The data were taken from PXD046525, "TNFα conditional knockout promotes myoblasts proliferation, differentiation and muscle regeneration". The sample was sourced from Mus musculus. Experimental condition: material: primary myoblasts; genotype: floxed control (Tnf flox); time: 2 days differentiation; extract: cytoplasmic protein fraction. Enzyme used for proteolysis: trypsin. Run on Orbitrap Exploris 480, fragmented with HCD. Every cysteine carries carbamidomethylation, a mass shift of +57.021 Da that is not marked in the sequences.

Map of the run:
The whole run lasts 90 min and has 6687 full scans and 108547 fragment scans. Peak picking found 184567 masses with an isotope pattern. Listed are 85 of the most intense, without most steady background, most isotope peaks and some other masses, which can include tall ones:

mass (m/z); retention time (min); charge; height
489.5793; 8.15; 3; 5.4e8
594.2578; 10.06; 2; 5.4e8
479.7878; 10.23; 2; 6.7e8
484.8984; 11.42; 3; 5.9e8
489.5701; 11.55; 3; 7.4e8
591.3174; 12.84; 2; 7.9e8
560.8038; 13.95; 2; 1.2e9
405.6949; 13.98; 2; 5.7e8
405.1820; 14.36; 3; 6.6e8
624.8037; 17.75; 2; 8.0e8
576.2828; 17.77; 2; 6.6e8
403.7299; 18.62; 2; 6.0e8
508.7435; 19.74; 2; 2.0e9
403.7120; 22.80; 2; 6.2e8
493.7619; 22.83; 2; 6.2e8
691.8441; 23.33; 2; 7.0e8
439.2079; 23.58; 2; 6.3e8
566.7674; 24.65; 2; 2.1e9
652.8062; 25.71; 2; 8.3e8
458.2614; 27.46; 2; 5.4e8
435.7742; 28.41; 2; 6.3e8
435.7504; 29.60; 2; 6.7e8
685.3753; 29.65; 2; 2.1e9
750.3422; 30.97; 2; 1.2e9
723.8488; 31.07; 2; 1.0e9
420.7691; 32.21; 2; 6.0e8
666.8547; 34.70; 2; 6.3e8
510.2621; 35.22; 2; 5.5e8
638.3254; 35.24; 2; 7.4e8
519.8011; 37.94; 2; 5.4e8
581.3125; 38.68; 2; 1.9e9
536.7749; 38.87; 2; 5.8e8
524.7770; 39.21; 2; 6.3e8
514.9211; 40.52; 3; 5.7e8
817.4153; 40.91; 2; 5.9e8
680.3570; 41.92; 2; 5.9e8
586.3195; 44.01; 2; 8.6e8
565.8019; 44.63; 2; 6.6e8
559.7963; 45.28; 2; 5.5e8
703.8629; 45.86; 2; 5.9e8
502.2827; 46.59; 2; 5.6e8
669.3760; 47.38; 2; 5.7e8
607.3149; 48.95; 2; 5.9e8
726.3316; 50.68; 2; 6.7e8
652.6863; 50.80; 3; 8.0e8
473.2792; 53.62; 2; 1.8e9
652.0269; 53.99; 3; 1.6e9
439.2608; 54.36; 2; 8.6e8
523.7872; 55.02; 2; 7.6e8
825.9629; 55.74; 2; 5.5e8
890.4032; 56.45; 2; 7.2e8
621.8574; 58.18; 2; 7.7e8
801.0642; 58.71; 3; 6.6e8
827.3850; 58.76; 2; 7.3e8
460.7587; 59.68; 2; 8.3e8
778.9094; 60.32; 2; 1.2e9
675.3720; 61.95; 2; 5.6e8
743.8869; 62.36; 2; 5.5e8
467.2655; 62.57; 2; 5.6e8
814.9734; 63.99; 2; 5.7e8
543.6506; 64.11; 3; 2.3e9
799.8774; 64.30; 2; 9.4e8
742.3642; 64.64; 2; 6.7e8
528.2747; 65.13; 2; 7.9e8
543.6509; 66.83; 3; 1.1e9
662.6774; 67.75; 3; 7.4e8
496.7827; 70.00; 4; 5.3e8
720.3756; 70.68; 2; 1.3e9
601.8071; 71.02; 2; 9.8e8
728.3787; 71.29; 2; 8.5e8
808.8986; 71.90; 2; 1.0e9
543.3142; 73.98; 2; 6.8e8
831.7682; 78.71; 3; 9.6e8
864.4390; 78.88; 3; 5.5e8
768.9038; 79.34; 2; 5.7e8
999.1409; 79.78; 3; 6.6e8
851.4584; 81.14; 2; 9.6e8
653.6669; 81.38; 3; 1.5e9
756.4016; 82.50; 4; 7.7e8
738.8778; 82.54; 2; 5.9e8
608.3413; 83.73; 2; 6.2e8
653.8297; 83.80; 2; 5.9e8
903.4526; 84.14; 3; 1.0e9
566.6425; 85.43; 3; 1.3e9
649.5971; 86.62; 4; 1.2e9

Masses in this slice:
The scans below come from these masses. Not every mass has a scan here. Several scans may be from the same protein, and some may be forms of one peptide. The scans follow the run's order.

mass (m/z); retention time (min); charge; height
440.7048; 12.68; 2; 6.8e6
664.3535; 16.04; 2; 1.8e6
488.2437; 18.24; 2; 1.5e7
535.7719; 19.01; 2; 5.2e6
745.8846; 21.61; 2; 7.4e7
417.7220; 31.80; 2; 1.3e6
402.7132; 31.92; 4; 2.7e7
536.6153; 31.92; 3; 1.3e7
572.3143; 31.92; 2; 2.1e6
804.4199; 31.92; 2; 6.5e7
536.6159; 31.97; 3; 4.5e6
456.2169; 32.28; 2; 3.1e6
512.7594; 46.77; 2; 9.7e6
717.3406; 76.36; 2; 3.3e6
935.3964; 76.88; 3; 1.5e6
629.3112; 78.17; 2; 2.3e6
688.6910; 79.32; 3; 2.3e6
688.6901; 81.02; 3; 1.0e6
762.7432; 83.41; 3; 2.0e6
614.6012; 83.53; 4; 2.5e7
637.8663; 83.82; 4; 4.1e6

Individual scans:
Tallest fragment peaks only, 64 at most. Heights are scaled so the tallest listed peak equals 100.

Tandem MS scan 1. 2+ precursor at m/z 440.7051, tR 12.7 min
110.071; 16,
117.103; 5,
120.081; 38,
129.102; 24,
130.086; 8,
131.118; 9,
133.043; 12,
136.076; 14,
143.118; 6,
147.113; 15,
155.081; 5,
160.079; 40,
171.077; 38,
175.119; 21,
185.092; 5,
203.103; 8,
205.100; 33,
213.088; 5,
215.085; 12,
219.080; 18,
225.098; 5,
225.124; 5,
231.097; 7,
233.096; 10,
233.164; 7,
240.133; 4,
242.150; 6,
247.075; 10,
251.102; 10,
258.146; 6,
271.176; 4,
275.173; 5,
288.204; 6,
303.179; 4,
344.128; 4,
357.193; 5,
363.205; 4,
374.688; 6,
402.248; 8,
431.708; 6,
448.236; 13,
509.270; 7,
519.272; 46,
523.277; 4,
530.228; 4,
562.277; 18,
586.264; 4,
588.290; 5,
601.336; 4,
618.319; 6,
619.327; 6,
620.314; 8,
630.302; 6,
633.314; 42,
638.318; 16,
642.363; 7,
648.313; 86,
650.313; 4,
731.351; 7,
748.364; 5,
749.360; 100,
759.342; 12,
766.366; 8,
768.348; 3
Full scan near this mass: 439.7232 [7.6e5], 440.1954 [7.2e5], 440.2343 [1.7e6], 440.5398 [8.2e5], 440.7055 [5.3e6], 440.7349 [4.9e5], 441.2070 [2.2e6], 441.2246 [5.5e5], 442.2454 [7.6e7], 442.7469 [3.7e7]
Shortlist:
1) MTEACIR 99%
Source protein: Nuclear factor NF-kappa-B p105 subunit (Nfkb1, P25799)
Annotation: y6 at 749.360, y5 at 648.313, y4 at 519.272, a2 at 205.100, y1 at 175.119, y3 at 448.236, imm(C(cam)) at 133.043, b2-H2O at 215.085, b2 at 233.096, internal TE-CO at 203.103, y6-H2O at 731.351, internal TE at 231.097, y2 at 288.204, y5-H2O at 630.302, internal TE-H2O at 213.088, b3-H2O at 344.128, y2-NH3 at 271.176

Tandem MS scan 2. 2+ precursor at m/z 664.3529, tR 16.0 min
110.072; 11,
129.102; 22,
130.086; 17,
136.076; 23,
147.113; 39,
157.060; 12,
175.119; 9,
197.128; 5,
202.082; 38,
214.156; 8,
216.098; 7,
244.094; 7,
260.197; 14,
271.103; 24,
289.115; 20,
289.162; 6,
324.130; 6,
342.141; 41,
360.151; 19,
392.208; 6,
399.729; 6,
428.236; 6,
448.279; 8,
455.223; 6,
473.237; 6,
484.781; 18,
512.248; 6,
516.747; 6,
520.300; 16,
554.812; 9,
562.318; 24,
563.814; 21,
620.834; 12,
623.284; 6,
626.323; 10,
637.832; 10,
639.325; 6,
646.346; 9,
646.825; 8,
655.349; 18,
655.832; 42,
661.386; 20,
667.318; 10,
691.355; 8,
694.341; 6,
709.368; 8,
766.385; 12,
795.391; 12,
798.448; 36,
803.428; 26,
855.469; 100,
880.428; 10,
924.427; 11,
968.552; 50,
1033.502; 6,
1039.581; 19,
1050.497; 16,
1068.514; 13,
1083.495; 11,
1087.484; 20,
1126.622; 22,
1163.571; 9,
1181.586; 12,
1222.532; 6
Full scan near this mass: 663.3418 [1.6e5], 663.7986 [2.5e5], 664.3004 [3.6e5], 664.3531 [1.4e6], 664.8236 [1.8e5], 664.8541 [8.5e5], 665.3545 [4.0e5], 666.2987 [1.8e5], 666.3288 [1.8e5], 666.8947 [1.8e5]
Shortlist:
1) SNSALGHVNSTIK 99%
Source protein: Reticulon-4 (Rtn4, Q99P72)
Annotation: y8 at 855.469, y9 at 968.552, precursor-NH3 2+ at 655.832, b4-H2O at 342.141, y1 at 147.113, b2 at 202.082, y7 at 798.448, y5 at 562.318, b3-H2O at 271.103, y1-H2O at 129.102, y11 at 1126.622, y11 2+ at 563.814, y6 at 661.386, b3 at 289.115, y10 at 1039.581, b4 at 360.151, precursor-H2O 2+ at 655.349, y9 2+ at 484.781, y1-NH3 at 130.086, y10 2+ at 520.300, b11-H2O at 1050.497, y2 at 260.197, b11 at 1068.514, y12 2+ at 620.834, b8 at 766.385, b12 at 1181.586, imm(H) at 110.072, b7 at 667.318, b9 at 880.428, y11-H2O 2+ at 554.812, b12-H2O at 1163.571, y4 at 448.279, y7 2+ at 399.729, y8 2+ at 428.236, b5-H2O at 455.223, b5 at 473.237, b6-H2O at 512.248, a7 at 639.325

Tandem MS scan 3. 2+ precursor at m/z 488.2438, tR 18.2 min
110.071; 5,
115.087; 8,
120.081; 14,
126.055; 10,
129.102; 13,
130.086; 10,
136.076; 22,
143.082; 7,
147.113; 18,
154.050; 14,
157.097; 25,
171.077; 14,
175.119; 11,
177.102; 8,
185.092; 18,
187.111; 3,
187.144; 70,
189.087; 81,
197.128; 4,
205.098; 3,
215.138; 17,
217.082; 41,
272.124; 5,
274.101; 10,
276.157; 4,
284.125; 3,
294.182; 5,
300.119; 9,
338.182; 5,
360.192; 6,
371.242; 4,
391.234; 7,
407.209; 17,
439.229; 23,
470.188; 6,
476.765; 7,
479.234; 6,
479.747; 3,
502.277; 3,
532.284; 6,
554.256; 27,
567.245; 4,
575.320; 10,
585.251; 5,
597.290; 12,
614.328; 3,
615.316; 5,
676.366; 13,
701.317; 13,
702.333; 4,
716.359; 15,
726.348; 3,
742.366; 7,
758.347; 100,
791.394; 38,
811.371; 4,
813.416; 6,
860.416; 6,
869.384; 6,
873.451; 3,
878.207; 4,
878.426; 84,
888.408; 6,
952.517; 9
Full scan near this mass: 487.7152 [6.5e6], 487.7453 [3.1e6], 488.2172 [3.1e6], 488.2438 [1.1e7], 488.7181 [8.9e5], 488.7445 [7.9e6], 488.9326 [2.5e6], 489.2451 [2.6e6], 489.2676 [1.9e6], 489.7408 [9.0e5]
Shortlist:
1) PSDTSPPFK 99%
Source protein: Cytosolic phospholipase A2 (Pla2g4a, P47713)
Annotation: y8 at 878.426, y7 at 791.394, a2 at 157.097, b2 at 185.092, y1 at 147.113, imm(F) at 120.081, y6 at 676.366, y1-H2O at 129.102, y1-NH3 at 130.086, y5 at 575.320, b3 at 300.119, y3 at 391.234, y8-H2O at 860.416, precursor-H2O 2+ at 479.234, b5-H2O at 470.188, a3 at 272.124, b6 at 585.251, y2 at 294.182, b6-H2O at 567.245

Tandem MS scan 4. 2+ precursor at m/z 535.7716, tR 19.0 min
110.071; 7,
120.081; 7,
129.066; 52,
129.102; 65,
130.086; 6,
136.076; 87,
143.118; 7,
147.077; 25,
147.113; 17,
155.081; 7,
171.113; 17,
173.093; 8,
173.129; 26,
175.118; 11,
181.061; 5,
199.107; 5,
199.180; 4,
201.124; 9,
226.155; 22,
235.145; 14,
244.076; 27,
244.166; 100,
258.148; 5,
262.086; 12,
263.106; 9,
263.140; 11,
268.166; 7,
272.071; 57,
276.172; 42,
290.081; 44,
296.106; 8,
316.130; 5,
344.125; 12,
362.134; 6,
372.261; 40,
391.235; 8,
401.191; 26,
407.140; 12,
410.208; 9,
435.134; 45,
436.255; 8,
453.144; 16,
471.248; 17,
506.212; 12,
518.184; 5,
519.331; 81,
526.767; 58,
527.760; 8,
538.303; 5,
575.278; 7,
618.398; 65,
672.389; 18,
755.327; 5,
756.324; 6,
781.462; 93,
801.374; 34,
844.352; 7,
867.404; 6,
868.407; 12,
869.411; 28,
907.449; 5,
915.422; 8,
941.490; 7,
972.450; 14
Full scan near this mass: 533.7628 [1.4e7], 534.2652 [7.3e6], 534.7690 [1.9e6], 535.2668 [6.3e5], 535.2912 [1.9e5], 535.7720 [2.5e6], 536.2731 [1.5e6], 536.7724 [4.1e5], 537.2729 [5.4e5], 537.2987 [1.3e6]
Shortlist:
1) ECYVFKPK 99%
Source protein: Cytosolic phospholipase A2 (Pla2g4a, P47713)
Annotation: y2 at 244.166, y6 at 781.462, imm(Y) at 136.076, y4 at 519.331, y5 at 618.398, y1-H2O at 129.102, precursor-H2O 2+ at 526.767, b2-H2O at 272.071, b3-H2O at 435.134, b2 at 290.081, internal FK at 276.172, y3 at 372.261, y2-H2O at 226.155, y7 2+ at 471.248, y1 at 147.113, b3 at 453.144, internal YV-CO at 235.145, a2 at 262.086, internal YV at 263.140, internal YVF at 410.208, y6 2+ at 391.235, imm(F) at 120.081, y7 at 941.490, y1-NH3 at 130.086, internal YVFK at 538.303

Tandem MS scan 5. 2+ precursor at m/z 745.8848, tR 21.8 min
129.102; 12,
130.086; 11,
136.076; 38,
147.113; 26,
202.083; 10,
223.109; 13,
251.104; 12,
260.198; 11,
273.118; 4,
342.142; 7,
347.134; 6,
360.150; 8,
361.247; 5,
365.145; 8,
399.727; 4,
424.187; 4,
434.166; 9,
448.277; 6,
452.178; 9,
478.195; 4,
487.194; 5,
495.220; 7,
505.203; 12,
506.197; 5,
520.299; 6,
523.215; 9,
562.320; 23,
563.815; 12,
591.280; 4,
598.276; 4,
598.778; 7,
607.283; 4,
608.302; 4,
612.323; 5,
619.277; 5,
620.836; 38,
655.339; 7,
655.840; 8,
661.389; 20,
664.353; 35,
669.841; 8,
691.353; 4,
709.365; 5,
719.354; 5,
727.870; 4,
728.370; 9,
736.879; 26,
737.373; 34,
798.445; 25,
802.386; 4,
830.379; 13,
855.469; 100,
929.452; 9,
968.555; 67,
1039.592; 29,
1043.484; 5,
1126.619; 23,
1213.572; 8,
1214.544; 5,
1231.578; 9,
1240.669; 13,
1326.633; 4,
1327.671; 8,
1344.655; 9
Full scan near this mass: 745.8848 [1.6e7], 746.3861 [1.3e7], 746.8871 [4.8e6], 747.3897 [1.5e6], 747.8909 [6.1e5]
Compared with scan 2, this peptide measures about 163.06 Da heavier. Shared peaks include scan 2's y7 2+, y8, y9, y10, y10 2+, y11, y11 2+ and y12 2+. Moved by the same mass: scan 2's b2 to 365.145 (b3 here), b3 to 452.178 (b4 here), b4 to 523.215 (b5 here), b7 to 830.379 (b8 here), b8 to 929.452 (b9 here).
Shortlist:
1) YSNSALGHVNSTIK 99%
Source protein: Reticulon-4 (Rtn4, Q99P72)
Annotation: y8 at 855.469, y9 at 968.555, y12 2+ at 620.836, imm(Y) at 136.076, y13 2+ at 664.353, precursor-NH3 2+ at 737.373, y10 at 1039.592, y1 at 147.113, precursor-H2O 2+ at 736.879, y7 at 798.445, y5 at 562.320, y11 at 1126.619, y6 at 661.389, a2 at 223.109, y12 at 1240.669, b8 at 830.379, y1-H2O at 129.102, b5-H2O at 505.203, y11 2+ at 563.815, b2 at 251.104, y1-NH3 at 130.086, y2 at 260.198, internal SN at 202.083, b5 at 523.215, b12 at 1231.578, b13 at 1344.655, b4-H2O at 434.166, b4 at 452.178, b9 at 929.452, b12-H2O at 1213.572, internal SNSA at 360.150, y13-NH3 2+ at 655.840, b3 at 365.145, a5 at 495.220, y4 at 448.277, y10 2+ at 520.299, b3-H2O at 347.134, y12-NH3 2+ at 612.323, y3 at 361.247, b6-NH3 at 619.277, b10 at 1043.484, b12-NH3 at 1214.544, b12-H2O 2+ at 607.283, b13-H2O at 1326.633, internal NSA at 273.118, a8 at 802.386, y7 2+ at 399.727

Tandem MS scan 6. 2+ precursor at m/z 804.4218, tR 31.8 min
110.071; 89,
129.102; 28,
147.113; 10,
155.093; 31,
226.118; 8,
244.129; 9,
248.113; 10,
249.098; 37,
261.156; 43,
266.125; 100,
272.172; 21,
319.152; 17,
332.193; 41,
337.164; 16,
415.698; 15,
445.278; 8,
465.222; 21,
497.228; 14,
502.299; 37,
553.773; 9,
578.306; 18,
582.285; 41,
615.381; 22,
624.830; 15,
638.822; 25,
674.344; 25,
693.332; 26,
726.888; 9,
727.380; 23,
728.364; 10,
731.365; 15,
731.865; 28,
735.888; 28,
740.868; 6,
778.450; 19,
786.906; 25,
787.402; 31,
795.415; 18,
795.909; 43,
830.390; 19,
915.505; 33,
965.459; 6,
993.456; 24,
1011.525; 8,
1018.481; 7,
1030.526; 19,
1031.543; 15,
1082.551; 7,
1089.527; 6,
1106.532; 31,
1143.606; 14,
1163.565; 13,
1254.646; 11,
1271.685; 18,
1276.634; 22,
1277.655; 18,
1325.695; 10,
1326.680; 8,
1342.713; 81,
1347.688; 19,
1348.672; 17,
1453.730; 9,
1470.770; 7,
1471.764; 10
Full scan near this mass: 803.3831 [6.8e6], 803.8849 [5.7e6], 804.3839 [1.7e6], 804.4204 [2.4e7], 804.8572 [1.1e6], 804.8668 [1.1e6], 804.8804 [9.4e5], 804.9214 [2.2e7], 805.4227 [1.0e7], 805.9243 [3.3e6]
Shortlist:
1) HQAQIDHYLGLANK 99%
Source protein: Reticulon-4 (Rtn4, Q99P72)
Annotation: b2 at 266.125, imm(H) at 110.071, y12 at 1342.713, precursor-NH3 2+ at 795.909, y2 at 261.156, b10 2+ at 582.285, y3 at 332.193, y5 at 502.299, b2-NH3 at 249.098, y8 at 915.505, b9 at 1106.532, y13 2+ at 735.888, y1-H2O at 129.102, b6 at 693.332, b12 2+ at 674.344, b11 2+ at 638.822, b8 at 993.456, y13-NH3 2+ at 727.380, b11 at 1276.634, y6 at 615.381, b4 at 465.222, y7 at 778.450, b7 at 830.390, b12 at 1347.688, y9 at 1030.526, y11 at 1271.685, precursor-H2O 2+ at 795.415, b5 at 578.306, b3-H2O at 319.152, b3 at 337.164, b7 2+ at 415.698, b13 2+ at 731.365, y10 at 1143.606, b8 2+ at 497.228, b10 at 1163.565, y11-NH3 at 1254.646, y1 at 147.113, y13 iso1 at 1471.764, y12-NH3 at 1325.695, b2-H2O at 248.113, y13-NH3 at 1453.730, y13-H2O 2+ at 726.888, b9 2+ at 553.773, y2-NH3 at 244.129, y4 at 445.278, y13 at 1470.770, a8 at 965.459

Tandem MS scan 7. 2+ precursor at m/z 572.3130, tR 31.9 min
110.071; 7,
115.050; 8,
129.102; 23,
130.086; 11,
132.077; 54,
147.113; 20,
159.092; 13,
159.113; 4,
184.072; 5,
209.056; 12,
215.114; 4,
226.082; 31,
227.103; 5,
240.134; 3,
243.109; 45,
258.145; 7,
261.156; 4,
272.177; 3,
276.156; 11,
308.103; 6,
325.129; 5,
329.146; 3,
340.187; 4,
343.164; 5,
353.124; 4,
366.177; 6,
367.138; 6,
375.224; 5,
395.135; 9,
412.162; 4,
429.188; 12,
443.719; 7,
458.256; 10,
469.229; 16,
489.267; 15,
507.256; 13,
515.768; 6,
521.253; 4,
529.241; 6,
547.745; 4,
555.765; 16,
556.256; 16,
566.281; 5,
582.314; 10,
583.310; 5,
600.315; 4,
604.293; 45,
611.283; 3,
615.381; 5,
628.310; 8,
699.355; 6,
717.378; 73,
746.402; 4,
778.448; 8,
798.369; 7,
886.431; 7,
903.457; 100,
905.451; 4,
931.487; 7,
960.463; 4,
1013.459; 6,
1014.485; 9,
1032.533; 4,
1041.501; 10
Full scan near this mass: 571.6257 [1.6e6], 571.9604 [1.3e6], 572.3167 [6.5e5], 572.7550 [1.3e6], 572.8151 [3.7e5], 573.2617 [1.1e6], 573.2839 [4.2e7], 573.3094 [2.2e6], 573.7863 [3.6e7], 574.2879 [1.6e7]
Against scan 6, this peptide measures about 464.22 Da lighter. The two peak together, so the shorter may have broken off the longer in the ion source. The peaks in common include scan 6's y1, y2, y6 and y7. Moved by the same mass: scan 6's b7 to 366.177 (b3 here), b8 to 529.241 (b4 here), b10 to 699.355 (b6 here).
Shortlist:
1) IDHYLGLANK 90%
Source protein: Reticulon-4 (Rtn4, Q99P72)
Annotation: y1-H2O at 129.102, y1 at 147.113, y9-NH3 2+ at 507.256, y1-NH3 at 130.086, y8 2+ at 458.256, y7 at 778.448, imm(H) at 110.071, b3 at 366.177, b4 at 529.241, b6 at 699.355, y9 2+ at 515.768, y6 at 615.381, y2 at 261.156

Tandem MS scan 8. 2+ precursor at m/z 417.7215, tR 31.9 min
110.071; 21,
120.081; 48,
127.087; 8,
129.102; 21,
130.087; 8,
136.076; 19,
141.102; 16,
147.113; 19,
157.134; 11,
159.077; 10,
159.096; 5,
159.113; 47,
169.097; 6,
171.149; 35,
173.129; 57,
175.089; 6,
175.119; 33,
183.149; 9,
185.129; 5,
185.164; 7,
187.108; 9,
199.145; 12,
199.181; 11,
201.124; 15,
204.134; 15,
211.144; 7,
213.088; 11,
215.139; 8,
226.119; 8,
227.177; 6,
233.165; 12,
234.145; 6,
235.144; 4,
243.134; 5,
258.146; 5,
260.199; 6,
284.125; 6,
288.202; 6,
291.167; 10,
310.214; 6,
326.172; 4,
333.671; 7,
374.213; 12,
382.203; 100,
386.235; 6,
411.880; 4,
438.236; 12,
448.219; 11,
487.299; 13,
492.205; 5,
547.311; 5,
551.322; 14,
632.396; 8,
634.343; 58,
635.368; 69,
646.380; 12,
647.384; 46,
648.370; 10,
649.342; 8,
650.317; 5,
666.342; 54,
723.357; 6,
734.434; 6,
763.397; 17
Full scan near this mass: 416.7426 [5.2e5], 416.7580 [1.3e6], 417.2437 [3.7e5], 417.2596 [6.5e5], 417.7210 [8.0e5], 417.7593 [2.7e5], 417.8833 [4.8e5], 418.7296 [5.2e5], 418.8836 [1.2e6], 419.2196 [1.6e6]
Shortlist:
1) APDLFGSK 99%
Source protein: Cytosolic phospholipase A2 (Pla2g4a, P47713)
Annotation: y7 2+ at 382.203, y6 at 666.342, imm(F) at 120.081, y1-H2O at 129.102, y1 at 147.113, y7 at 763.397, a2 at 141.102, y5 at 551.322, y4 at 438.236, y3 at 291.167, y1-NH3 at 130.087, b2 at 169.097, y2 at 234.145, b3 at 284.125, internal PDL at 326.172

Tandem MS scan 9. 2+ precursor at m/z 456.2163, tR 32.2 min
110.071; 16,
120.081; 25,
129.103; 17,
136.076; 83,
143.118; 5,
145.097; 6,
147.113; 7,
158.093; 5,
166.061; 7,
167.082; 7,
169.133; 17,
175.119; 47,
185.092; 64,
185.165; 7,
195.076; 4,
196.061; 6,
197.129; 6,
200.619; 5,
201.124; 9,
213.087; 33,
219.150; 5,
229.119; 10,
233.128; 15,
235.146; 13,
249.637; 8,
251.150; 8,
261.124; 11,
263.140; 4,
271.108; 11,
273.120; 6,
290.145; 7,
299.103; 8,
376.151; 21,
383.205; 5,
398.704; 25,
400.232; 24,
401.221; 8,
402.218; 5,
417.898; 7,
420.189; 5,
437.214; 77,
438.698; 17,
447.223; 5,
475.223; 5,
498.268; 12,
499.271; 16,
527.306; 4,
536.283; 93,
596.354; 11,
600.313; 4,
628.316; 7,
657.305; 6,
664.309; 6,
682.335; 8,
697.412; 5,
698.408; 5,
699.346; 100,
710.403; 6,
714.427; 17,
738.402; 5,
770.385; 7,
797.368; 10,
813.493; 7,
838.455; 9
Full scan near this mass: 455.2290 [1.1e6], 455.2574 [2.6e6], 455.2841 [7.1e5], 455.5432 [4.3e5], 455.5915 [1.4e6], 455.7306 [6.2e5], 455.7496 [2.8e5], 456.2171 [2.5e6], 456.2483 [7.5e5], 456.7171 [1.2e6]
Shortlist:
1) DPYVFDR 99%
Source protein: Cytosolic phospholipase A2 (Pla2g4a, P47713)
Annotation: y5 at 699.346, y4 at 536.283, imm(Y) at 136.076, y3 at 437.214, a2 at 185.092, y1 at 175.119, b2 at 213.087, imm(F) at 120.081, y6 2+ at 398.704, b3 at 376.151, internal PY-CO at 233.128, internal YV-CO at 235.146, internal PY at 261.124, y2 at 290.145, y2-NH3 at 273.120, y3-NH3 at 420.189, b4 at 475.223, y1-NH3 at 158.093, a4 at 447.223, internal YV at 263.140, b2-H2O at 195.076

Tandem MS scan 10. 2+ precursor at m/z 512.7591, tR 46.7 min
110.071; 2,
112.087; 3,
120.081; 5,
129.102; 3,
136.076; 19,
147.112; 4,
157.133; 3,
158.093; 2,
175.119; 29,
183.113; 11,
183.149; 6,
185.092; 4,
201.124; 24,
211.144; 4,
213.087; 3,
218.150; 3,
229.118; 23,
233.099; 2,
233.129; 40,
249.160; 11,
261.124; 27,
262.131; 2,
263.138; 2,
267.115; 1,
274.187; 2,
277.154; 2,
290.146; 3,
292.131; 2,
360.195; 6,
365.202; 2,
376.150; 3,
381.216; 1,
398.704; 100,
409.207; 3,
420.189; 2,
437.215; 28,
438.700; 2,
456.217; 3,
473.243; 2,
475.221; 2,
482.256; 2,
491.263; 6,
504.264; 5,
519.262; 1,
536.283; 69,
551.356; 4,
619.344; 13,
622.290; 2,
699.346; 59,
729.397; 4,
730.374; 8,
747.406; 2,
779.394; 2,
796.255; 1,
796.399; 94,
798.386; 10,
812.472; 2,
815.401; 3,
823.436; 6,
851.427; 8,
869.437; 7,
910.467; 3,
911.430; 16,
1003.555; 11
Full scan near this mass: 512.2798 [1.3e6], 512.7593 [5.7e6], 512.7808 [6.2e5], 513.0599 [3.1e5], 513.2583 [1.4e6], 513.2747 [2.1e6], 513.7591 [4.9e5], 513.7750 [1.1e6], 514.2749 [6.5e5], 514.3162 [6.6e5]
Relative to scan 9, the neutral mass is about 113.09 Da heavier. The peaks in common include that scan's y1, y2, y3, y4, y5 and y6 2+.
Shortlist:
1) IDPYVFDR 99%
Source protein: Cytosolic phospholipase A2 (Pla2g4a, P47713)
Annotation: y6 2+ at 398.704, y6 at 796.399, y4 at 536.283, y5 at 699.346, internal PY-CO at 233.129, y1 at 175.119, y3 at 437.215, internal PY at 261.124, a2 at 201.124, b2 at 229.118, imm(Y) at 136.076, y7 at 911.430, internal PYV at 360.195, imm(F) at 120.081, internal DP-CO at 185.092, y7 2+ at 456.217, imm(R-NH3) at 112.087, internal DPY at 376.150, internal DP at 213.087, y2 at 290.146, internal YV at 263.138, internal PYVFD at 622.290, y1-NH3 at 158.093, y3-NH3 at 420.189, internal DPYV at 475.221, y4-NH3 at 519.262

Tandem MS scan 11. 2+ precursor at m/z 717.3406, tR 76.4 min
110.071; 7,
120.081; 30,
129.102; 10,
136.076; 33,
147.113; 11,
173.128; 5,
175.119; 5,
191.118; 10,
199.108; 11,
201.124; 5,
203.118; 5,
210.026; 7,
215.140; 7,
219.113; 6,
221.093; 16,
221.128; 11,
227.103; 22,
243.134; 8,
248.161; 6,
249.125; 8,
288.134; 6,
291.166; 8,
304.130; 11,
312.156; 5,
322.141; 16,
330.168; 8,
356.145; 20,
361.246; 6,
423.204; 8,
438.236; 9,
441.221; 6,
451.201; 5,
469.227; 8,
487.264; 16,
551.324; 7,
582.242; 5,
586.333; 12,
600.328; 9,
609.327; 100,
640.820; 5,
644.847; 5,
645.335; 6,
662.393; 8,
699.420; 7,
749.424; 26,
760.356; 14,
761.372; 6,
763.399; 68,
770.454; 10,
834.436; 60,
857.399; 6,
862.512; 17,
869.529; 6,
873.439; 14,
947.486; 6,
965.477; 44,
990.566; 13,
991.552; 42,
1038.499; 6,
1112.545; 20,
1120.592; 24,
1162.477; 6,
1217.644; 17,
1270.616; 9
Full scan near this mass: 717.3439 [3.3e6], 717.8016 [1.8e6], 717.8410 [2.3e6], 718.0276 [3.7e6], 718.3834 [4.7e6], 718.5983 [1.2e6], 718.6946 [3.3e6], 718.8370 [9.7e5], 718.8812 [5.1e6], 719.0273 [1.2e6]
Relative to scan 8, the neutral mass is about 599.24 Da heavier. Recurring here: that scan's y1, y3, y4, y5 and y7.
Shortlist:
1) YGTFMAPDLFGSK 99%
Source protein: Cytosolic phospholipase A2 (Pla2g4a, P47713)
Annotation: y7 at 763.399, y8 at 834.436, y9 at 965.477, imm(Y) at 136.076, imm(F) at 120.081, y10 at 1112.545, b3 at 322.141, b2 at 221.093, b3-H2O at 304.130, y1 at 147.113, y1-H2O at 129.102, y4 at 438.236, y12 at 1270.616, y3 at 291.166, y5 at 551.324, b5-H2O at 582.242, b4-H2O at 451.201
Probable second peptide in the scan: LLHTADVCQLEVALVGASPR (3+), giving y1 at 175.119, y5 at 487.264, y6 at 586.333, y7 at 699.420, y8 at 770.454, b9 at 1038.499

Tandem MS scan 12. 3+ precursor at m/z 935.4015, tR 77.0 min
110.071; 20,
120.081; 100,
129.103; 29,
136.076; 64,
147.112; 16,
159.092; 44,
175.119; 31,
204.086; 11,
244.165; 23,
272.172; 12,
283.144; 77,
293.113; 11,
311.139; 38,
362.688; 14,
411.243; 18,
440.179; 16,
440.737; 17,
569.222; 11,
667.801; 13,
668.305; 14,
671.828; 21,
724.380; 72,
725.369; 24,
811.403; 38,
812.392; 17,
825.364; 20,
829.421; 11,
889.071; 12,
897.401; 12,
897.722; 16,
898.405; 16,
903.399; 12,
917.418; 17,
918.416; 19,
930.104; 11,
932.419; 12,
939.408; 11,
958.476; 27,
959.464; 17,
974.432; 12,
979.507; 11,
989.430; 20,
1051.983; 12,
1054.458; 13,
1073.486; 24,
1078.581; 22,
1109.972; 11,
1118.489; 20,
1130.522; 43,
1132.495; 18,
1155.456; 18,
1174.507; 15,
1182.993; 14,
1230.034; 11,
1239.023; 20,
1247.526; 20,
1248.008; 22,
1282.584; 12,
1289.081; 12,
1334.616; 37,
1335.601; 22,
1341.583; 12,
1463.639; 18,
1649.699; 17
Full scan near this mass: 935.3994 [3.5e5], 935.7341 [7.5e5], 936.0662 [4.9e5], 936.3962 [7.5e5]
Shortlist:
1) FYEEEEN[+0.9840]GGVWEGFGDFSPTDVHR 50%
2) none of these 50%
Source protein: Nuclear factor NF-kappa-B p105 subunit (Nfkb1, P25799), if the peptide is right
Annotation: imm(F) at 120.081, a2 at 283.144, y6 at 724.380, imm(Y) at 136.076, imm(W) at 159.092, y10 at 1130.522, y7 at 811.403, b2 at 311.139, y12 at 1334.616, y1 at 175.119, y8 at 958.476, y9 at 1073.486, y14 2+ at 825.364, y18 2+ at 989.430, y22-NH3 2+ at 1239.023, imm(H) at 110.071, y22 2+ at 1247.526, y20 2+ at 1118.489, b10 at 1155.456, y3 at 411.243, y13 at 1463.639, b3 at 440.179, y21-NH3 2+ at 1174.507, y12 2+ iso1 at 668.305, y6 2+ at 362.688, y21 2+ at 1182.993, y12 2+ at 667.801, y16 2+ at 903.399, internal YE at 293.113, b4 at 569.222, y20-NH3 2+ at 1109.972

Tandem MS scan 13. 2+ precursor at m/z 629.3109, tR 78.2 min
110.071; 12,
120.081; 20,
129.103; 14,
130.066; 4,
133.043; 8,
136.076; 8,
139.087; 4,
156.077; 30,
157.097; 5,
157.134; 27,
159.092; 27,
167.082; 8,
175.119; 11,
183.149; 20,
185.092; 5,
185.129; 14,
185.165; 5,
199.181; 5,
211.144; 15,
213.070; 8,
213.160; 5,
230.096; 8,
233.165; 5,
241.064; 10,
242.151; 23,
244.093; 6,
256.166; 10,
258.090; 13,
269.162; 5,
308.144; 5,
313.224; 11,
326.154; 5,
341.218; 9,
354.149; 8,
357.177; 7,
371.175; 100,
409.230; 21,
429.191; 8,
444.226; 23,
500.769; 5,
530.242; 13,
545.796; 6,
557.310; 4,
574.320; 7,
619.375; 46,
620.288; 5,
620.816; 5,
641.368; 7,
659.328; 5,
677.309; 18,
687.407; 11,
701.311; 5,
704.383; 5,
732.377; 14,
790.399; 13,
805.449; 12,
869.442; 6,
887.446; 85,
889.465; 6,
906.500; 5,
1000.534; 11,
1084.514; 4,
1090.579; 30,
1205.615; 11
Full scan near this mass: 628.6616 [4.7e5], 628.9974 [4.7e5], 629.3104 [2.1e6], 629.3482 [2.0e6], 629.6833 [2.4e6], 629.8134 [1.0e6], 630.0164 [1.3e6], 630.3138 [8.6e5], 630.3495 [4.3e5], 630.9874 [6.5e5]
Shortlist:
1) CPLPLFTCLH 99%
Source protein: Cytosolic phospholipase A2 (Pla2g4a, P47713)
Annotation: b3 at 371.175, y7 at 887.446, y1 at 156.077, y7 2+ at 444.226, internal PL-CO at 183.149, imm(F) at 120.081, y5 at 677.309, internal PL at 211.144, internal PLFTCL at 732.377, y4 at 530.242, y6 at 790.399, b2 at 258.090, imm(H) at 110.071, y8 at 1000.534, a1 at 133.043, y3 at 429.191, a2 at 230.096, y7-H2O at 869.442, y8 2+ at 500.769, y2 at 269.162

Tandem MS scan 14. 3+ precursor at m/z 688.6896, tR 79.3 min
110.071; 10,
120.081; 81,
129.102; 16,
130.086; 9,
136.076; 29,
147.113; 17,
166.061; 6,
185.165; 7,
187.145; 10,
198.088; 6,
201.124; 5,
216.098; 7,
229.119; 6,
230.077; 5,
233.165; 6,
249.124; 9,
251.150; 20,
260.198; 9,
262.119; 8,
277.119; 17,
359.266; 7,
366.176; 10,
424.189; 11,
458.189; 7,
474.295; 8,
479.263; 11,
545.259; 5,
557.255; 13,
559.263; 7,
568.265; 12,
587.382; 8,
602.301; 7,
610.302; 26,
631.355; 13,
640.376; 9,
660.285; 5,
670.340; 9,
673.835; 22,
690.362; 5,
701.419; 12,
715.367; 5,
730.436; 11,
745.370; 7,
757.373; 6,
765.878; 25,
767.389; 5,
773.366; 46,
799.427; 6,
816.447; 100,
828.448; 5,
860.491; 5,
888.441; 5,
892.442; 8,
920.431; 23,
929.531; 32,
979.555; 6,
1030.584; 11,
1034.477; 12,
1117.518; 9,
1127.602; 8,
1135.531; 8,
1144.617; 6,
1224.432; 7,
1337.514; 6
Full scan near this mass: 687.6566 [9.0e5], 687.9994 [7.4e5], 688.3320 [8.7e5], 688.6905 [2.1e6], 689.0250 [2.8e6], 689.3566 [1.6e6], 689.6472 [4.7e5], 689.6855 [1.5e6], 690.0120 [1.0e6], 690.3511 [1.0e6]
Shortlist:
1) LHDLMYFNTLN[+0.9840]NIDVIK 95%
Source protein: Cytosolic phospholipase A2 (Pla2g4a, P47713)
Annotation: y7 at 816.447, imm(F) at 120.081, b6 at 773.366, y8 at 929.531, imm(Y) at 136.076, b5 at 610.302, b7 at 920.431, b2 at 251.150, y1 at 147.113, y1-H2O at 129.102, y6 at 701.419, b9 2+ at 568.265, b8 at 1034.477, b4 at 479.263, y9 at 1030.584, b3 at 366.176, imm(H) at 110.071, y2 at 260.198, b9-H2O at 1117.518, y1-NH3 at 130.086, a7 at 892.442, y5 at 587.382, b9 at 1135.531, y4 at 474.295, internal FN at 262.119, y10-NH3 at 1127.602, b9-H2O 2+ at 559.263, internal N[+0.9840]NID at 458.189, y3 at 359.266, a6 at 745.370, internal NT at 216.098, y7-NH3 at 799.427, internal NT-H2O at 198.088, y10 at 1144.617, internal DL at 229.119, internal N[+0.9840]N at 230.077, internal DL-CO at 201.124

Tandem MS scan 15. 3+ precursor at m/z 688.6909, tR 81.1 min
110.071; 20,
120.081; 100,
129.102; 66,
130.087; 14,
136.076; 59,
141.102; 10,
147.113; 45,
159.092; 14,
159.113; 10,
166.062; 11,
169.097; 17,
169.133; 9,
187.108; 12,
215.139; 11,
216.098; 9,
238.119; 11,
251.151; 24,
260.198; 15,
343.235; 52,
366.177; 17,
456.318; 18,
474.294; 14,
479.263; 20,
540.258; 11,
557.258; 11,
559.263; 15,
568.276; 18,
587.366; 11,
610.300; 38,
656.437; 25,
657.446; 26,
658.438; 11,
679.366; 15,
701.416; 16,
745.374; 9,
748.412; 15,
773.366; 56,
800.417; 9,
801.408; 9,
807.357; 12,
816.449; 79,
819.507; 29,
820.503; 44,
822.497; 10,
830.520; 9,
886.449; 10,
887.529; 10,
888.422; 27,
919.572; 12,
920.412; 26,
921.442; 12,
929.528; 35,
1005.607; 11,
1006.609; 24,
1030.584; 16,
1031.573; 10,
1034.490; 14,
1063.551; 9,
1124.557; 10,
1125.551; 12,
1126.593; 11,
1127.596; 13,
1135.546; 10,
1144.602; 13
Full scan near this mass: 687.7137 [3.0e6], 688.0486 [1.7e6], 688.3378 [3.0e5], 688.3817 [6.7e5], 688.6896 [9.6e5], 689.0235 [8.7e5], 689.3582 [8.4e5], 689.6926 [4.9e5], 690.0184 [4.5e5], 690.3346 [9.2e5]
The same precursor as scan 14, but 2 min later. Shared peaks include that scan's y1, y2, y4, y6, y7, y8, y9 and y10.
Shortlist:
1) LHDLMYFNTLN[+0.9840]NIDVIK 95%
Source protein: Cytosolic phospholipase A2 (Pla2g4a, P47713)
Annotation: imm(F) at 120.081, y7 at 816.449, y1-H2O at 129.102, imm(Y) at 136.076, b6 at 773.366, y1 at 147.113, b5 at 610.300, y8 at 929.528, b2 at 251.151, b4 at 479.263, imm(H) at 110.071, b9 2+ at 568.276, b3 at 366.177, y9 at 1030.584, y6 at 701.416, b9-H2O 2+ at 559.263, y2 at 260.198, b8 at 1034.490, y4 at 474.294, y1-NH3 at 130.087, y10-NH3 at 1127.596, y10 at 1144.602, y5 at 587.366, y10-H2O at 1126.593, internal TL at 215.139, b9 at 1135.546, internal NT at 216.098, a6 at 745.374

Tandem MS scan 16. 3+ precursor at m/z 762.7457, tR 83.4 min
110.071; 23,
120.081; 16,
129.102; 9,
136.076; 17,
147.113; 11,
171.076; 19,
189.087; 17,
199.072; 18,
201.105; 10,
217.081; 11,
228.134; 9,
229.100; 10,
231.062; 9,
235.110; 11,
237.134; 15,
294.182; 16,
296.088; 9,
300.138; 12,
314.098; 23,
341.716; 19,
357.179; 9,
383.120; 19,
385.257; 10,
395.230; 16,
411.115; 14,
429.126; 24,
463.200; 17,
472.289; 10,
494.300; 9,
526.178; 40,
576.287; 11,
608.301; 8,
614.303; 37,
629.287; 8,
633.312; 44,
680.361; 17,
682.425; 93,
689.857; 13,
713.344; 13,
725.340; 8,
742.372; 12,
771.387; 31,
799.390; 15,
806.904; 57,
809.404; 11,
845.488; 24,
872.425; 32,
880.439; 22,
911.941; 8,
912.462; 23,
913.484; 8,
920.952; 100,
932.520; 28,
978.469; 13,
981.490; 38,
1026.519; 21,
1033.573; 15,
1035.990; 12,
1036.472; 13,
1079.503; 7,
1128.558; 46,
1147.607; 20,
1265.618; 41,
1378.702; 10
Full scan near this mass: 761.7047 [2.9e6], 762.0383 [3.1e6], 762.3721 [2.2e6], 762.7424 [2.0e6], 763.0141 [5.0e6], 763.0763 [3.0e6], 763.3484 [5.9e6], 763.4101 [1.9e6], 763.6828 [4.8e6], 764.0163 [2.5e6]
Shortlist:
1) VHNFMLGLNLNTSYPLSPLR 90%
Source protein: Cytosolic phospholipase A2 (Pla2g4a, P47713)
Annotation: y6 at 682.425, y8 at 932.520, y7 at 845.488, imm(H) at 110.071, b9 at 1026.519, y10 at 1147.607, y6 2+ at 341.716, imm(Y) at 136.076, imm(F) at 120.081, b2 at 237.134, b7 at 799.390, y9 at 1033.573, b6 at 742.372, y3 at 385.257, y4 at 472.289, y4-NH3 2+ at 228.134, b5 at 629.287, b6-NH3 at 725.340
Probable second peptide in the scan: ESDDPMAYIHFTAEGEVTFK (3+), giving y1 at 147.113, b2 at 217.081, y2 at 294.182, y3 at 395.230, y4 at 494.300, y6 at 680.361, y7 at 809.404, y8 at 880.439, y9 at 981.490, y10 at 1128.558, y11 at 1265.618, y12 at 1378.702

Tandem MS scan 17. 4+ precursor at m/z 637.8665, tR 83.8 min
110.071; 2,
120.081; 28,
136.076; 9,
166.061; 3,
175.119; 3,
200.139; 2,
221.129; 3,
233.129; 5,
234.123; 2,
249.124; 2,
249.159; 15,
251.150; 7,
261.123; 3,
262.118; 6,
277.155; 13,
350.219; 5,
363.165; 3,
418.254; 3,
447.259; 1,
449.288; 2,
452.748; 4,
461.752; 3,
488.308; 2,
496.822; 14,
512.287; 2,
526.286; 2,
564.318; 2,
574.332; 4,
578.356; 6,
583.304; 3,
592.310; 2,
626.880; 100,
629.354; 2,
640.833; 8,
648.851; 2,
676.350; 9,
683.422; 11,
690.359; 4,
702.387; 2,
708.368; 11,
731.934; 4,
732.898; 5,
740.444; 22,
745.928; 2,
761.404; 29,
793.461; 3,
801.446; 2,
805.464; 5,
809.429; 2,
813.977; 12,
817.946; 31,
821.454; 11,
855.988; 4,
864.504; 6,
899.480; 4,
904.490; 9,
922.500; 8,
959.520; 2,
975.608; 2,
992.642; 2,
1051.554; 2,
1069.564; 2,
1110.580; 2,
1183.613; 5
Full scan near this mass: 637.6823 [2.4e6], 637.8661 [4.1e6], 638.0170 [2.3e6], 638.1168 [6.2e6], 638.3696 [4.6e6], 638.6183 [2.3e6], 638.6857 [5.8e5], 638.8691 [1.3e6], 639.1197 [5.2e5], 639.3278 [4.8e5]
Shortlist:
1) IHVVDSGLTFNLPYPLILRPQR 99%
Source protein: Cytosolic phospholipase A2 (Pla2g4a, P47713)
Annotation: y10 2+ at 626.880, imm(F) at 120.081, y12 2+ at 740.444, y8 2+ at 496.822, y13 2+ at 813.977, b8 at 821.454, b7 at 708.368, y11 2+ at 683.422, imm(Y) at 136.076, b9-H2O at 904.490, b9 at 922.500, b2 at 251.150, internal FN at 262.118, y14 2+ at 864.504, y9 2+ at 578.356, y13-NH3 2+ at 805.464, b3 at 350.219, b11 at 1183.613, internal PY-CO at 233.129, b9-H2O 2+ at 452.748, y12-NH3 2+ at 731.934, y14-NH3 2+ at 855.988, b7-H2O at 690.359, internal TF-CO at 221.129, y10 3+ at 418.254, b11-H2O 2+ at 583.304, y1 at 175.119, b9 2+ at 461.752, internal TFN at 363.165, internal PY at 261.123, a8 at 793.461, internal FN-CO at 234.123, y8-NH3 at 975.608, b5 at 564.318, internal TF at 249.124, b10-H2O 2+ at 526.286, imm(H) at 110.071, b4 at 449.288, b12 2+ at 648.851, y8 at 992.642, b10 at 1069.564, b10-H2O at 1051.554, b11 2+ at 592.310, y8-NH3 2+ at 488.308

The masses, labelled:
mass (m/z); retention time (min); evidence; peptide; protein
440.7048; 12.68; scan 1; MTEACIR; Nfkb1
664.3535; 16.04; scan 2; SNSALGHVNSTIK; Rtn4
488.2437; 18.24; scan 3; PSDTSPPFK; Pla2g4a
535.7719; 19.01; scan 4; ECYVFKPK; Pla2g4a
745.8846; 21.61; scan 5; YSNSALGHVNSTIK; Rtn4
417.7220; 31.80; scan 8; APDLFGSK; Pla2g4a
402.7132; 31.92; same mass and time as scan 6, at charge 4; HQAQIDHYLGLANK; Rtn4
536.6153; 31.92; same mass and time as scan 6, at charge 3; HQAQIDHYLGLANK; Rtn4
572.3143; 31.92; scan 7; IDHYLGLANK; Rtn4
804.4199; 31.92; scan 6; HQAQIDHYLGLANK; Rtn4
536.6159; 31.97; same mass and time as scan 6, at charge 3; HQAQIDHYLGLANK; Rtn4
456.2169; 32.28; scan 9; DPYVFDR; Pla2g4a
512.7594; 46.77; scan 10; IDPYVFDR; Pla2g4a
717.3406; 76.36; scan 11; YGTFMAPDLFGSK; Pla2g4a
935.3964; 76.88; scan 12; FYEEEEN[+0.9840]GGVWEGFGDFSPTDVHR (uncertain); Nfkb1, if the peptide is right
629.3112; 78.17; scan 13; CPLPLFTCLH; Pla2g4a
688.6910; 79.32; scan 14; LHDLMYFNTLN[+0.9840]NIDVIK; Pla2g4a
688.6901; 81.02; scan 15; LHDLMYFNTLN[+0.9840]NIDVIK; Pla2g4a
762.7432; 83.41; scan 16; VHNFMLGLNLNTSYPLSPLR; Pla2g4a
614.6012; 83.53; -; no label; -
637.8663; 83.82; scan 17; IHVVDSGLTFNLPYPLILRPQR; Pla2g4a

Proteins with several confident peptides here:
- Scans 2, 5, 6 and 7: 4 peptides of Reticulon-4 (Rtn4, Q99P72). These scans cover residues 1061-1074 and 1128-1141 of its 1162 residues.
- Scans 3, 4, 8, 9, 10, 11, 13, 14, 15, 16 and 17: 10 peptides of Cytosolic phospholipase A2 (Pla2g4a, P47713). These scans cover residues 324-333, 359-371, 489-508, 544-565, 579-587, 606-613, 618-625 and 692-708 of its 748 residues.